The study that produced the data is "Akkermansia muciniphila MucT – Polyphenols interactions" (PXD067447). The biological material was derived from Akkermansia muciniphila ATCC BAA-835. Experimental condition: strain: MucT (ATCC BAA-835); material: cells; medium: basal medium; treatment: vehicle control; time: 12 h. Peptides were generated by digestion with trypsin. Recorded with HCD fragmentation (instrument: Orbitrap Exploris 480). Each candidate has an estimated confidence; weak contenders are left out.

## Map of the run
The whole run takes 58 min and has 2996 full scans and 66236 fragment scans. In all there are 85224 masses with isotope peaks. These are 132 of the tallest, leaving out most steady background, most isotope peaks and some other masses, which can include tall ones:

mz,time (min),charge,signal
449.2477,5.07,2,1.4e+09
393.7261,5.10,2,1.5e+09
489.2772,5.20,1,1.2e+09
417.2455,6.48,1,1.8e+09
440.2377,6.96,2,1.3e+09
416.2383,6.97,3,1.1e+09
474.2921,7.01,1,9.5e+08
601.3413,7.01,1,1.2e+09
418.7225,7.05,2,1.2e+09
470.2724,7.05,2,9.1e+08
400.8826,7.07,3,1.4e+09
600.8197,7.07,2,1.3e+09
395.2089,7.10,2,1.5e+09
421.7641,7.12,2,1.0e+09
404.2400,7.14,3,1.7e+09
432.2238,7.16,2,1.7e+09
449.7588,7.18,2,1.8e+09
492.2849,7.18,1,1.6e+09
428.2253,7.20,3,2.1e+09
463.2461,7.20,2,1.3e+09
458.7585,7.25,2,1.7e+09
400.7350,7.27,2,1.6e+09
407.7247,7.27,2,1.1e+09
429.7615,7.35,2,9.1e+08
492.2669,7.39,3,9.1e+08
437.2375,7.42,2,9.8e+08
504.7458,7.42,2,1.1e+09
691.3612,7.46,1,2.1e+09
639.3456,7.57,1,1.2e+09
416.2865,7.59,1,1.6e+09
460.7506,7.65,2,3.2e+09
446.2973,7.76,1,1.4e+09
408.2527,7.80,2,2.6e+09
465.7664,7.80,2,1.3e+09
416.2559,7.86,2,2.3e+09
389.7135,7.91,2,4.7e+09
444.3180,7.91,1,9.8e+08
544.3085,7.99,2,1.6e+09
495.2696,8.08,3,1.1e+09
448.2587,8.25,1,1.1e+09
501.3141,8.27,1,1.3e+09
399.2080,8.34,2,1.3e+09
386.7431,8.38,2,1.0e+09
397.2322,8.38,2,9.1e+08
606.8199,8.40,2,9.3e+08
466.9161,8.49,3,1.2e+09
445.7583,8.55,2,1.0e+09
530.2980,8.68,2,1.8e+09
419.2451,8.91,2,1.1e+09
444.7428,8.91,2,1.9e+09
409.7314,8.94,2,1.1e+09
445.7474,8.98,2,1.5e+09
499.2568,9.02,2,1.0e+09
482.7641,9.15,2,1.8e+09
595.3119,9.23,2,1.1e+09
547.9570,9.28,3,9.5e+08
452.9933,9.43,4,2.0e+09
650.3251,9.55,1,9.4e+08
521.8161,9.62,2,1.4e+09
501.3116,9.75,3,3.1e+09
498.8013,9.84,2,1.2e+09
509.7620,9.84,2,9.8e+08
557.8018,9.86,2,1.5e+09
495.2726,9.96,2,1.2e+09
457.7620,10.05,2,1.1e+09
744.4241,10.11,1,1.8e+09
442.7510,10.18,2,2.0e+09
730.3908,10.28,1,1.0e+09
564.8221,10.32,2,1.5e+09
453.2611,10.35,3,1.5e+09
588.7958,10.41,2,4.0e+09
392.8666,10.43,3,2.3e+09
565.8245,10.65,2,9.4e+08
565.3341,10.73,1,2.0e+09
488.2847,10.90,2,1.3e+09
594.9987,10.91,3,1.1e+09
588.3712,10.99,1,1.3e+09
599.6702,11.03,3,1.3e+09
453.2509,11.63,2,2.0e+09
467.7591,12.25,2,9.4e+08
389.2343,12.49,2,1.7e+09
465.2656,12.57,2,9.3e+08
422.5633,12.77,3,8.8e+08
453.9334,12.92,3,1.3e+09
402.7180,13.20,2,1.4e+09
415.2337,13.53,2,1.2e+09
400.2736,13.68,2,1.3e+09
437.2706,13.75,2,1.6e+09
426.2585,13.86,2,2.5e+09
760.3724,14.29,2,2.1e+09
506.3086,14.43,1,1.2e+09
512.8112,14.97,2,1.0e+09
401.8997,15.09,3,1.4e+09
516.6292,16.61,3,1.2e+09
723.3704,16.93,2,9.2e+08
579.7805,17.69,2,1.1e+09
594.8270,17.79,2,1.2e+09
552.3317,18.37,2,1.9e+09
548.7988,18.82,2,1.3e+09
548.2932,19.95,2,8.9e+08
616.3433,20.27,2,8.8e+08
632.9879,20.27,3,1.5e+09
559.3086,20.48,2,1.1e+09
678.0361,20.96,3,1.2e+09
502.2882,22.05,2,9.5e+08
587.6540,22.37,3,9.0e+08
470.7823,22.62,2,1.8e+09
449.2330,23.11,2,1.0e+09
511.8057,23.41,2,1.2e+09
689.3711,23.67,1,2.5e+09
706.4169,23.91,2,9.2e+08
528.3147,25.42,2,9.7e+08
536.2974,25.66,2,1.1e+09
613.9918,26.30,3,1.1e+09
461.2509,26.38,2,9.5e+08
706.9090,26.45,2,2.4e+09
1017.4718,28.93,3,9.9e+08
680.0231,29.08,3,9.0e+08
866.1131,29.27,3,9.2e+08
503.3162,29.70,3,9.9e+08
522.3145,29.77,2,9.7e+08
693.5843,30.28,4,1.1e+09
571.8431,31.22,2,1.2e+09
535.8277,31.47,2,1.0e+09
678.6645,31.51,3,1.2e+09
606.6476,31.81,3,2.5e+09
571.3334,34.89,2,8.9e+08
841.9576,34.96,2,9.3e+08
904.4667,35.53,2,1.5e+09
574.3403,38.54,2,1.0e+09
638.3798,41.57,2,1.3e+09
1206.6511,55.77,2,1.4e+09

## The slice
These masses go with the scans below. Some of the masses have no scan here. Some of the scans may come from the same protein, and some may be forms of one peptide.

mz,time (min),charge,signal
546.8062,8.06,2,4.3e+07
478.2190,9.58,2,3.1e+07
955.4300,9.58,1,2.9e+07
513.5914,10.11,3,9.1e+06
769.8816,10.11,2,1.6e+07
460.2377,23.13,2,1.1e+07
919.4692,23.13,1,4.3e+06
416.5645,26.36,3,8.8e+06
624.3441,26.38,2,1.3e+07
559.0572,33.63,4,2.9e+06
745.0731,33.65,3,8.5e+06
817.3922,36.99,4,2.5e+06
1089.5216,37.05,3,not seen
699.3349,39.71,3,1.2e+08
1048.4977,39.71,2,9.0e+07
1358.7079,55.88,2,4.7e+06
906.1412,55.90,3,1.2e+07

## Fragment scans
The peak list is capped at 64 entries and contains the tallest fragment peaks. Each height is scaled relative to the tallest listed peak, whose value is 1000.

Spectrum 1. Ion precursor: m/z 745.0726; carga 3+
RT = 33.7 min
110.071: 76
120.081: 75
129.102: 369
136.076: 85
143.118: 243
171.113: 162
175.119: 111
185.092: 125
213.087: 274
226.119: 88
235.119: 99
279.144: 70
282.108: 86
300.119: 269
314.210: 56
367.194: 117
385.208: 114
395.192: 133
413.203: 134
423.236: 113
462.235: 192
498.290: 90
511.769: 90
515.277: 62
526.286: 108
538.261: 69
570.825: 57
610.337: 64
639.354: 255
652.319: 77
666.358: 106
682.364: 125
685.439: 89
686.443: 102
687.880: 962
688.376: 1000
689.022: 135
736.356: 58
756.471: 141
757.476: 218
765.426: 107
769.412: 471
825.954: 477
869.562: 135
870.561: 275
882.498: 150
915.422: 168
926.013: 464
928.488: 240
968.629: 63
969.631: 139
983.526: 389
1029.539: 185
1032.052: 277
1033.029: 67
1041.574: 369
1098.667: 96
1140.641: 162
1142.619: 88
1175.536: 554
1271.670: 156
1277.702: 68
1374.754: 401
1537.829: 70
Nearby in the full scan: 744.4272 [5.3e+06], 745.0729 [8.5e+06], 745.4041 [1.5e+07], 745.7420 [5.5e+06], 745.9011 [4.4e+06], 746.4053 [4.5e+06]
Fragment assignments:
110.071 → immonium H
120.081 → immonium F
136.076 → immonium Y
143.118 → a2
171.113 → b2
175.119 → y1
185.092 → internal PD-CO
213.087 → internal PD
235.119 → internal PH
282.108 → internal PDS-H2O
300.119 → internal PDS
314.210 → internal SIL
413.203 → internal PDSI
423.236 → y3
526.286 → internal PDSIL
538.261 → y4
570.825 → y9++
610.337 → internal PHVLY
639.354 → y10++
666.358 → y5
687.880 → y11++
688.376 → y11++ isotope
765.426 → y6
769.412 → y12++
825.954 → y13++
882.498 → y14++
926.013 → y15++
928.488 → y7
983.526 → y16++
1032.052 → y17++
1041.574 → y8
1140.641 → y9
1277.702 → y10
1374.754 → y11
1537.829 → y12
Interpretation: VAPDSILYPHVLYVKDTFR - 0.99
Likely interfering peptide: FGGQEVIAGNIIIR, 2+, precursor 743.92. Ions: y6 685.439, y7 756.471, y8 869.562, y9 968.629

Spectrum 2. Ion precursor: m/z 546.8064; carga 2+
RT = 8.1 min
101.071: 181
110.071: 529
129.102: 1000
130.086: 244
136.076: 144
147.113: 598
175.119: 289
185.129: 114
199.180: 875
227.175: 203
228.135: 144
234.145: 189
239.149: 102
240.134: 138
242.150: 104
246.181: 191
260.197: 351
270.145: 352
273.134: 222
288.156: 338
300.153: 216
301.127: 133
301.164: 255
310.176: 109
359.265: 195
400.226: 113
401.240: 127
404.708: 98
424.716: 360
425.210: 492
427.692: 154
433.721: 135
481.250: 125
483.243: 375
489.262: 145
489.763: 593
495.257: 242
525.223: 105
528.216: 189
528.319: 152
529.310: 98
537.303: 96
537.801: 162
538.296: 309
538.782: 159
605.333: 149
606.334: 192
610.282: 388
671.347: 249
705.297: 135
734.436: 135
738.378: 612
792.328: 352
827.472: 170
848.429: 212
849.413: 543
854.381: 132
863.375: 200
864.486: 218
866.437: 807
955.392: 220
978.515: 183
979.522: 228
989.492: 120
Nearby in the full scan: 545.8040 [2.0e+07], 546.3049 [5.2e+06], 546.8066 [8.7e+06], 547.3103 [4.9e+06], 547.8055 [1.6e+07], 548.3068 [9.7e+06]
Fragment assignments:
101.071 → immonium Q
129.102 → y1-H2O
130.086 → y1-NH3
136.076 → immonium Y
147.113 → y1
199.180 → a2
227.175 → b2
242.150 → internal IQ
310.176 → y2
424.716 → y7-H2O++
425.210 → y7-NH3++
433.721 → y7++
495.257 → y4
537.801 → p-H2O++
538.296 → p-NH3++
610.282 → y5
738.378 → y6
848.429 → y7-H2O
849.413 → y7-NH3
866.437 → y7
979.522 → y8
Interpretation: IIQKDANYK - 0.99

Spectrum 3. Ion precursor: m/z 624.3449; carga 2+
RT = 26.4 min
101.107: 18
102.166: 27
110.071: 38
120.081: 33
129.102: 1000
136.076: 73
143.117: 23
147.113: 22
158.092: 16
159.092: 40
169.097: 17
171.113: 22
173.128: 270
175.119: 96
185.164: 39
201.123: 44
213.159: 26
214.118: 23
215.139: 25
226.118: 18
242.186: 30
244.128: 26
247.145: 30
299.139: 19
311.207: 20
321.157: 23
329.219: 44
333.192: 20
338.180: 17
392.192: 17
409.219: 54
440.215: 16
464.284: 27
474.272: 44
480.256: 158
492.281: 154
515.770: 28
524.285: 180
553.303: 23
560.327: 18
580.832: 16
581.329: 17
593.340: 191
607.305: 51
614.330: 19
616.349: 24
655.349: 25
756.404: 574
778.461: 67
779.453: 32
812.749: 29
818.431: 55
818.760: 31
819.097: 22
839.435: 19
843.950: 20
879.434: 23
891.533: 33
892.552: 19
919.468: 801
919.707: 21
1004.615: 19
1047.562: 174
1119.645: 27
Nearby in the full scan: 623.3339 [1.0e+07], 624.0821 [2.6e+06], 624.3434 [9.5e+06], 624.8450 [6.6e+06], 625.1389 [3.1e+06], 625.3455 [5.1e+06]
Fragment assignments:
101.107 → immonium K
136.076 → immonium Y
158.092 → y1-NH3
173.128 → a2
175.119 → y1
201.123 → b2
242.186 → internal LK
311.207 → b3-H2O
321.157 → y2-NH3
329.219 → b3
338.180 → y2
392.192 → y3-NH3
409.219 → y3
440.215 → internal YYL
464.284 → a4
474.272 → b4-H2O
480.256 → y4
492.281 → b4
515.770 → y8-NH3++
524.285 → y8++
580.832 → y9++
581.329 → y9++ isotope
593.340 → y5
655.349 → b5
756.404 → y6
919.468 → y7
1047.562 → y8
Interpretation: SLKYYLAAYR - 0.99

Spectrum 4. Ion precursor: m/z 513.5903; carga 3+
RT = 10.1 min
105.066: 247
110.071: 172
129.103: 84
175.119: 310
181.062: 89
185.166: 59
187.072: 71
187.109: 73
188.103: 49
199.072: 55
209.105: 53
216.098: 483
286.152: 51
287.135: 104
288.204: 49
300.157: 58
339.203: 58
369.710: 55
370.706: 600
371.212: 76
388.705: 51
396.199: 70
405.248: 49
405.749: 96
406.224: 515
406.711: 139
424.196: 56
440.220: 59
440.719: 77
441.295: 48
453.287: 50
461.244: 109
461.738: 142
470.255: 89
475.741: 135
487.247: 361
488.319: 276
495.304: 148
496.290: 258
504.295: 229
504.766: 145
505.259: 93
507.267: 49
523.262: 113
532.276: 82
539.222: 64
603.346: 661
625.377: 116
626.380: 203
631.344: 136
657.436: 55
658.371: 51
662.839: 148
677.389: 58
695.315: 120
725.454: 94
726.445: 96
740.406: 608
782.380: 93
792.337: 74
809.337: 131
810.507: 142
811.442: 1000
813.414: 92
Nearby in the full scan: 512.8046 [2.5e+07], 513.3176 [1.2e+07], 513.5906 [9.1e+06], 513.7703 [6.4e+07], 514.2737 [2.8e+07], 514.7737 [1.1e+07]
Fragment assignments:
175.119 → y1
461.244 → b5
523.262 → y4
532.276 → b6
631.344 → b7
695.315 → y6
792.337 → y7-NH3
Interpretation: SKSTGAVVNGDYNAR - 0.90
Likely interfering peptide: SQAHDSILR, 2+, precursor 513.77. Ions: b2 216.098, b3 287.135, y2 288.204, b4 424.196, y4 488.319, b5 539.222, y5 603.346, y6 740.406, y7 811.442

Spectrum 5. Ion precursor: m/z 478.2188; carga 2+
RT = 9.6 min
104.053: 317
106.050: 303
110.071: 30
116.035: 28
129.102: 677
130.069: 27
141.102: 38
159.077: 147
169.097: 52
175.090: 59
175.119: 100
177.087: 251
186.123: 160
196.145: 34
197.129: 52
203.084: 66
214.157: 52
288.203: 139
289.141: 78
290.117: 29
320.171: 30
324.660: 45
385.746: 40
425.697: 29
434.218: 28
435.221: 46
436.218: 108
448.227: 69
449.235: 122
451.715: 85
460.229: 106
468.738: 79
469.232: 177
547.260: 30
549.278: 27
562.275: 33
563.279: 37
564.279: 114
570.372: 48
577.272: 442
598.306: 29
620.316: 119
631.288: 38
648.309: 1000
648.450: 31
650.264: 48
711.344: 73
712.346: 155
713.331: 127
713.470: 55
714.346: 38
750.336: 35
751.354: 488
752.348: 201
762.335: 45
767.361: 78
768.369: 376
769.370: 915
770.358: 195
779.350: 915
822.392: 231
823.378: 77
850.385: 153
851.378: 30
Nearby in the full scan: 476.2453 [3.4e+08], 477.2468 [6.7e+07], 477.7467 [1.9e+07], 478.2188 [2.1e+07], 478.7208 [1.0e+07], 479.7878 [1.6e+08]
Fragment assignments:
104.053 → immonium M
106.050 → y1
159.077 → y2-H2O
177.087 → y2
289.141 → b4++
290.117 → y3-H2O
320.171 → b2
324.660 → b5++
425.697 → b7++
448.227 → b3
549.278 → a4
577.272 → b4
620.316 → a5
631.288 → b5-NH3
648.309 → b5
751.354 → a6
779.350 → b6
822.392 → a7
850.385 → b7
Interpretation: RYQEAMAS - 0.99

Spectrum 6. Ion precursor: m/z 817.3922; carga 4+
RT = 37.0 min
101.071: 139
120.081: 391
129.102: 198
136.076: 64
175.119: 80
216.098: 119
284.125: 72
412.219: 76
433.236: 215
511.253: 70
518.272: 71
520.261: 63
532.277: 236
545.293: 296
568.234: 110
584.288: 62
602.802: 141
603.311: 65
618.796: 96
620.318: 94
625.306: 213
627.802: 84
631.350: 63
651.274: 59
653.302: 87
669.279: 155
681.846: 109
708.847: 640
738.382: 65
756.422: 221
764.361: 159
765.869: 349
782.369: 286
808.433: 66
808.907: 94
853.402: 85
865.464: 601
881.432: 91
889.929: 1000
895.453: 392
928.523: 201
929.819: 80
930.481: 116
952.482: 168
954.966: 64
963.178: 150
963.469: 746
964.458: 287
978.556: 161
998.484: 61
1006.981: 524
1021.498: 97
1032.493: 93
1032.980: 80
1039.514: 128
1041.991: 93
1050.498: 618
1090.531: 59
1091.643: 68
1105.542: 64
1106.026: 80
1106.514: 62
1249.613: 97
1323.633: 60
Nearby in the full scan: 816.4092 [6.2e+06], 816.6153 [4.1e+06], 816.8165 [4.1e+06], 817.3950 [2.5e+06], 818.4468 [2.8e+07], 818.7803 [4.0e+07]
Fragment assignments:
101.071 → immonium Q
120.081 → immonium F
175.119 → y1
216.098 → internal SQ
511.253 → b10-H2O++
520.261 → b10++
545.293 → y9++
568.234 → b5
584.288 → b11++
602.802 → y10++
618.796 → b12-H2O++
620.318 → y5
627.802 → b12++
651.274 → b6-H2O
669.279 → b6
708.847 → y12++
764.361 → b7-H2O
765.869 → y13++
782.369 → b7
889.929 → y15++
895.453 → b8
952.482 → b9
954.966 → y16-NH3++
963.469 → y16++
1006.981 → y17++
1021.498 → b10-H2O
1039.514 → b10
1041.991 → y18-NH3++
1050.498 → y18++
1106.026 → y19-NH3++
1323.633 → b13-H2O
Interpretation: SDDHLTLLGSQSSFFTNPDDARLESFPNR - 0.99

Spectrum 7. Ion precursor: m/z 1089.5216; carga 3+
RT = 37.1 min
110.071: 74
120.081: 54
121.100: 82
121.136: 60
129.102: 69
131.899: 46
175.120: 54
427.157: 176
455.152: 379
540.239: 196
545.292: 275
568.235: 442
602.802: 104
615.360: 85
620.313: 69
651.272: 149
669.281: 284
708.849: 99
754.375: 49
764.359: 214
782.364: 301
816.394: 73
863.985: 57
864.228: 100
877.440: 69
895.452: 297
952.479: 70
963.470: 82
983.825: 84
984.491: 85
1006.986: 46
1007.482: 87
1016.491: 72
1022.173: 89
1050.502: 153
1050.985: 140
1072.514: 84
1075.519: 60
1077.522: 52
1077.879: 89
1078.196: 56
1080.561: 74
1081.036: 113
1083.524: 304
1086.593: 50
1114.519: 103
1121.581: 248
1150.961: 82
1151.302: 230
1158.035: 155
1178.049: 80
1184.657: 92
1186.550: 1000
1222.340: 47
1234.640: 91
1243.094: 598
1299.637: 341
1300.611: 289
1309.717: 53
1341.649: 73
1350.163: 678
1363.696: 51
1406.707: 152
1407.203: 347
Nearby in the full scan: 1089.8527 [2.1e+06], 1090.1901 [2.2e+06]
The same neutral mass as scan 6, at another charge and at about the same time. The peaks in common include scan 6's y1, y5, y9++, y10++, y12++, y16++, y17++ and y18++.
Fragment assignments:
110.071 → immonium H
120.081 → immonium F
175.120 → y1
427.157 → a4
455.152 → b4
540.239 → a5
545.292 → y9++
568.235 → b5
602.802 → y10++
620.313 → y5
651.272 → b6-H2O
669.281 → b6
708.849 → y12++
754.375 → a7
764.359 → b7-H2O
782.364 → b7
816.394 → y14++
877.440 → b8-H2O
895.452 → b8
952.479 → b9
963.470 → y16++
983.825 → y26+++
1006.986 → y17++
1007.482 → y17++ isotope
1022.173 → y27+++
1050.502 → y18++
1083.524 → p-H2O+++
1114.519 → y19++
1158.035 → y20++
1178.049 → y21-NH3++
1186.550 → y21++
1243.094 → y22++
1299.637 → y23++
1341.649 → b13
1350.163 → y24++
1406.707 → y25++
1407.203 → y25++ isotope
Interpretation: SDDHLTLLGSQSSFFTNPDDARLESFPNR - 0.99

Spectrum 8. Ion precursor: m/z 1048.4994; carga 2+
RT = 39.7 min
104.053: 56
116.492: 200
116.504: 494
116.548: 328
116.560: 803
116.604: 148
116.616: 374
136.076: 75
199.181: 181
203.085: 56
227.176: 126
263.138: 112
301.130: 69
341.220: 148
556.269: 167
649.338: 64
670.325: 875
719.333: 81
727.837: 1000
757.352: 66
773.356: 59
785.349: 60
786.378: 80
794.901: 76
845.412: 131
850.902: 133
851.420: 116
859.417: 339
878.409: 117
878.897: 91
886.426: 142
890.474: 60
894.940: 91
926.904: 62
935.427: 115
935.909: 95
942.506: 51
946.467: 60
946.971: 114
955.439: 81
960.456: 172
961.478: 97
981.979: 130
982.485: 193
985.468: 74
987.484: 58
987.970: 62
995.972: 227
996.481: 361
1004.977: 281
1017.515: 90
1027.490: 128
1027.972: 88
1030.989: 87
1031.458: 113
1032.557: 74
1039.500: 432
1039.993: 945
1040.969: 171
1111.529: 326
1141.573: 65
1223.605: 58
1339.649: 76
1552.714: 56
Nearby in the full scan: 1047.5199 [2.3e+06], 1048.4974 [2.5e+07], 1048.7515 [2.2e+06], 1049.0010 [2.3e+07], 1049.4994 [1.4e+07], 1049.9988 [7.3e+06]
Against scan 5, the neutral mass is about 1140.56 Da heavier. Shifted by that mass, divided by the ion's charge: scan 5's b4++ to 859.417 (b13++ here), b5++ to 894.940 (b14++ here), b7++ to 995.972 (b16++ here).
Fragment assignments:
104.053 → immonium M
136.076 → immonium Y
199.181 → a2
203.085 → internal AM
227.176 → b2
301.130 → internal NW
341.220 → b3
556.269 → y9++
649.338 → b10++
670.325 → y11++
719.333 → y12-NH3++
727.837 → y12++
757.352 → b6
785.349 → y13++
786.378 → b12-NH3++
794.901 → b12++
850.902 → b13-NH3++
859.417 → b13++
878.409 → y14++
886.426 → b14-NH3++
894.940 → b14++
926.904 → y15-NH3++
935.427 → y15++
955.439 → y8
960.456 → b15++
985.468 → b8
995.972 → b16++
996.481 → b16++ isotope
1039.500 → p-H2O++
1039.993 → p-NH3++
1111.529 → y9
1141.573 → b9
1339.649 → y11
Interpretation: LINWDDVERRYQEAMAS - 0.99

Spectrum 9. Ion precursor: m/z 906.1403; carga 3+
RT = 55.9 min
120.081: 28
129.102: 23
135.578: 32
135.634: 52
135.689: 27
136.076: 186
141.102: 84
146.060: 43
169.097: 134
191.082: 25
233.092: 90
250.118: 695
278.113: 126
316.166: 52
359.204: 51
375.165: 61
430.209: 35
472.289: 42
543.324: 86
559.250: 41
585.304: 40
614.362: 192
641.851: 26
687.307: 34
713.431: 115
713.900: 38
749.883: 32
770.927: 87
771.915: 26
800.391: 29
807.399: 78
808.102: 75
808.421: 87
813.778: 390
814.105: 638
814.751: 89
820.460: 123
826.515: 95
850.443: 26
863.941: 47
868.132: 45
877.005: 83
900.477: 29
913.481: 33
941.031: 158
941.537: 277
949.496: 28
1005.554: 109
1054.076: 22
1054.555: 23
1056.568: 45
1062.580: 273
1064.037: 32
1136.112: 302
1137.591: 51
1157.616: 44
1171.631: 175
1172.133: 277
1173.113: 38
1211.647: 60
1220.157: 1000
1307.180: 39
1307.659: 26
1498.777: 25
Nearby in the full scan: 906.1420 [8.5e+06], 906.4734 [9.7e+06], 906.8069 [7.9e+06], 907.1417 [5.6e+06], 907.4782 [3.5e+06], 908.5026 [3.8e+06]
Fragment assignments:
120.081 → immonium F
136.076 → immonium Y
141.102 → internal PA-CO
169.097 → internal PA
250.118 → a2
278.113 → b2
316.166 → internal PAF
359.204 → y3
375.165 → b3
430.209 → internal PAFN
472.289 → y4
543.324 → y5
559.250 → internal PAFNE
614.362 → y6
687.307 → internal PAFNEQ
713.431 → y7
713.900 → y13++
770.927 → y14++
820.460 → y15++
826.515 → y8
868.132 → y23+++
877.005 → y16++
941.031 → y17++
941.537 → y9
1005.554 → y18++
1056.568 → y10
1062.580 → y19++
1136.112 → y20++
1157.616 → y11
1171.631 → y21++
1172.133 → y21++ isotope
1211.647 → y22-NH3++
1220.157 → y22++
Interpretation: NYPAFNEQIVNRITDDLVAAISPR - 0.99

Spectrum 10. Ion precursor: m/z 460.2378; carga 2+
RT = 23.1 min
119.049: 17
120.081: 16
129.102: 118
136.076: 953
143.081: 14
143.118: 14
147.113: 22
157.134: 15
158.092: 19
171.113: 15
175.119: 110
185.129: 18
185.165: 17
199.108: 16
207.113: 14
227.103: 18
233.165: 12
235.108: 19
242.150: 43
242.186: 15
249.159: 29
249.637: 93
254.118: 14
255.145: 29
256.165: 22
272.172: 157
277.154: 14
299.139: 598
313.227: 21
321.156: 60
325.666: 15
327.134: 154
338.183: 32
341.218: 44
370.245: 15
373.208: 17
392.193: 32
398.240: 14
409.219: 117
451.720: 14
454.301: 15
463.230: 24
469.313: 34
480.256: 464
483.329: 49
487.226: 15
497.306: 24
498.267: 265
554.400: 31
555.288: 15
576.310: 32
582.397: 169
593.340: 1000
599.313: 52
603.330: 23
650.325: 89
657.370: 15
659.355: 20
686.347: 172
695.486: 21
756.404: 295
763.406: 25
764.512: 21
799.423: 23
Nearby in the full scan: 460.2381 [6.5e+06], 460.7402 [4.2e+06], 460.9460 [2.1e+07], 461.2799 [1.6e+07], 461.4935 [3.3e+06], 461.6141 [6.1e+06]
Relative to scan 3, this peptide measures about 328.21 Da lighter. Shared peaks include that scan's y1, y2, y3, y4, y5 and y6. Moved by the same mass: that scan's b5 to 327.134 (b2 here).
Fragment assignments:
136.076 → immonium Y
143.081 → internal AA
157.134 → internal LA-CO
158.092 → y1-NH3
175.119 → y1
185.129 → internal LA
207.113 → internal AY-CO
235.108 → internal AY
249.159 → internal YL-CO
256.165 → internal LAA
277.154 → internal YL
299.139 → a2
321.156 → y2-NH3
327.134 → b2
338.183 → y2
392.193 → y3-NH3
409.219 → y3
451.720 → p-NH3++
463.230 → y4-NH3
480.256 → y4
576.310 → y5-NH3
593.340 → y5
756.404 → y6
Interpretation: YYLAAYR - 0.99
Likely interfering peptide: LKGLAVISTPEPR, 3+, precursor 460.95. Ions: b2 242.186, y2 272.172, b5 483.329, y4 498.267, b6 582.397, y5 599.313, y6 686.347

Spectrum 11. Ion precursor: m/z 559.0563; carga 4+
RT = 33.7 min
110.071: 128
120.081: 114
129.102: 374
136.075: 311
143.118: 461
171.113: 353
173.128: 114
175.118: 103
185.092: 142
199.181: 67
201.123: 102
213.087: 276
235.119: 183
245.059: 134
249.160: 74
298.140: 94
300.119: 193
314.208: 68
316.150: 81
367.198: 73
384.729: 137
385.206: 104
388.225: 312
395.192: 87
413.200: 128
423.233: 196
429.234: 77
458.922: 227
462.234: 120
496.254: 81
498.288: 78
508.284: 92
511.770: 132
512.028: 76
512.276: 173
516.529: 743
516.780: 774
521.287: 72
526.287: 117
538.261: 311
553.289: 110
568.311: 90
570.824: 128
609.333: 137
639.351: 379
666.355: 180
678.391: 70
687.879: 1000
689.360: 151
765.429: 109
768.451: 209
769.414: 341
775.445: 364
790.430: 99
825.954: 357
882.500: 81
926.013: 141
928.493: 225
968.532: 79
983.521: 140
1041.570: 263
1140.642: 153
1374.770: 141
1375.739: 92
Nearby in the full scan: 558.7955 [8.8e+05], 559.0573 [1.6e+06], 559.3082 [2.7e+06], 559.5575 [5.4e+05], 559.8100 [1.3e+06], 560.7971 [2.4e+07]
The same neutral mass as scan 1, in a different charge state and at about the same time. Recurring here: that scan's y10++, y11, y11++, y12++, y13++, y14++, y15++ and y16++.
Fragment assignments:
110.071 → immonium H
120.081 → immonium F
136.075 → immonium Y
143.118 → a2
171.113 → b2
173.128 → internal SI-CO
175.118 → y1
185.092 → internal PD-CO
201.123 → internal SI
213.087 → internal PD
235.119 → internal PH
298.140 → internal DSI-H2O
300.119 → internal PDS
314.208 → internal SIL
316.150 → internal DSI
413.200 → internal PDSI
423.233 → y3
429.234 → internal DSIL
458.922 → y11+++
512.276 → y8-H2O++
516.529 → y17++++
516.780 → y17++++ isotope
521.287 → y8++
526.287 → internal PDSIL
538.261 → y4
570.824 → y9++
639.351 → y10++
666.355 → y5
678.391 → b7-H2O
687.879 → y11++
765.429 → y6
769.414 → y12++
825.954 → y13++
882.500 → y14++
926.013 → y15++
928.493 → y7
983.521 → y16++
1041.570 → y8
1140.642 → y9
1374.770 → y11
Interpretation: VAPDSILYPHVLYVKDTFR - 0.99

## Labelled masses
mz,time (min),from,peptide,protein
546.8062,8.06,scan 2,IIQKDANYK,ErfK/YbiS/YcfS/YnhG family protein (B2UPP2)
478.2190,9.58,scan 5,RYQEAMAS,Superoxide dismutase (B2ULM5)
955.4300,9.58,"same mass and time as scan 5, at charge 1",RYQEAMAS,Superoxide dismutase (B2ULM5)
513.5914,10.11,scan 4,SKSTGAVVNGDYNAR,ErfK/YbiS/YcfS/YnhG family protein (B2UPP2)
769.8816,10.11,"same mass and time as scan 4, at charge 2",SKSTGAVVNGDYNAR,ErfK/YbiS/YcfS/YnhG family protein (B2UPP2)
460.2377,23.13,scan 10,YYLAAYR,queF
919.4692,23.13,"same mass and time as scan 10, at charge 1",YYLAAYR,queF
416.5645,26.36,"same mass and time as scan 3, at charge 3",SLKYYLAAYR,queF
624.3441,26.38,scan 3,SLKYYLAAYR,queF
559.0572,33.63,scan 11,VAPDSILYPHVLYVKDTFR,GCN5-related N-acetyltransferase (B2UNA0)
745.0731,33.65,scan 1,VAPDSILYPHVLYVKDTFR,GCN5-related N-acetyltransferase (B2UNA0)
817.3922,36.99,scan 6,SDDHLTLLGSQSSFFTNPDDARLESFPNR,queF
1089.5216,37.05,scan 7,SDDHLTLLGSQSSFFTNPDDARLESFPNR,queF
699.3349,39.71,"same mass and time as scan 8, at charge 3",LINWDDVERRYQEAMAS,Superoxide dismutase (B2ULM5)
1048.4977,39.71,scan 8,LINWDDVERRYQEAMAS,Superoxide dismutase (B2ULM5)
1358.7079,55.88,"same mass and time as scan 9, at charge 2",NYPAFNEQIVNRITDDLVAAISPR,queF
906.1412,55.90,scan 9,NYPAFNEQIVNRITDDLVAAISPR,queF

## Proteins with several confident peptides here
- Scans 2 and 4: 2 peptides of ErfK/YbiS/YcfS/YnhG family protein (Amuc_2111, B2UPP2). These scans cover residues 119-127 and 136-150 of its 215 residues.
- Scans 3, 6, 7, 9 and 10: 4 peptides of NADPH-dependent 7-cyano-7-deazaguanine reductase (queF, B2UN89). These scans cover residues 2-30 and 74-107 of its 136 residues.
- Scans 5 and 8: 2 peptides of Superoxide dismutase (Amuc_1592, B2ULM5). These scans cover residues 198-214 of its 214 residues.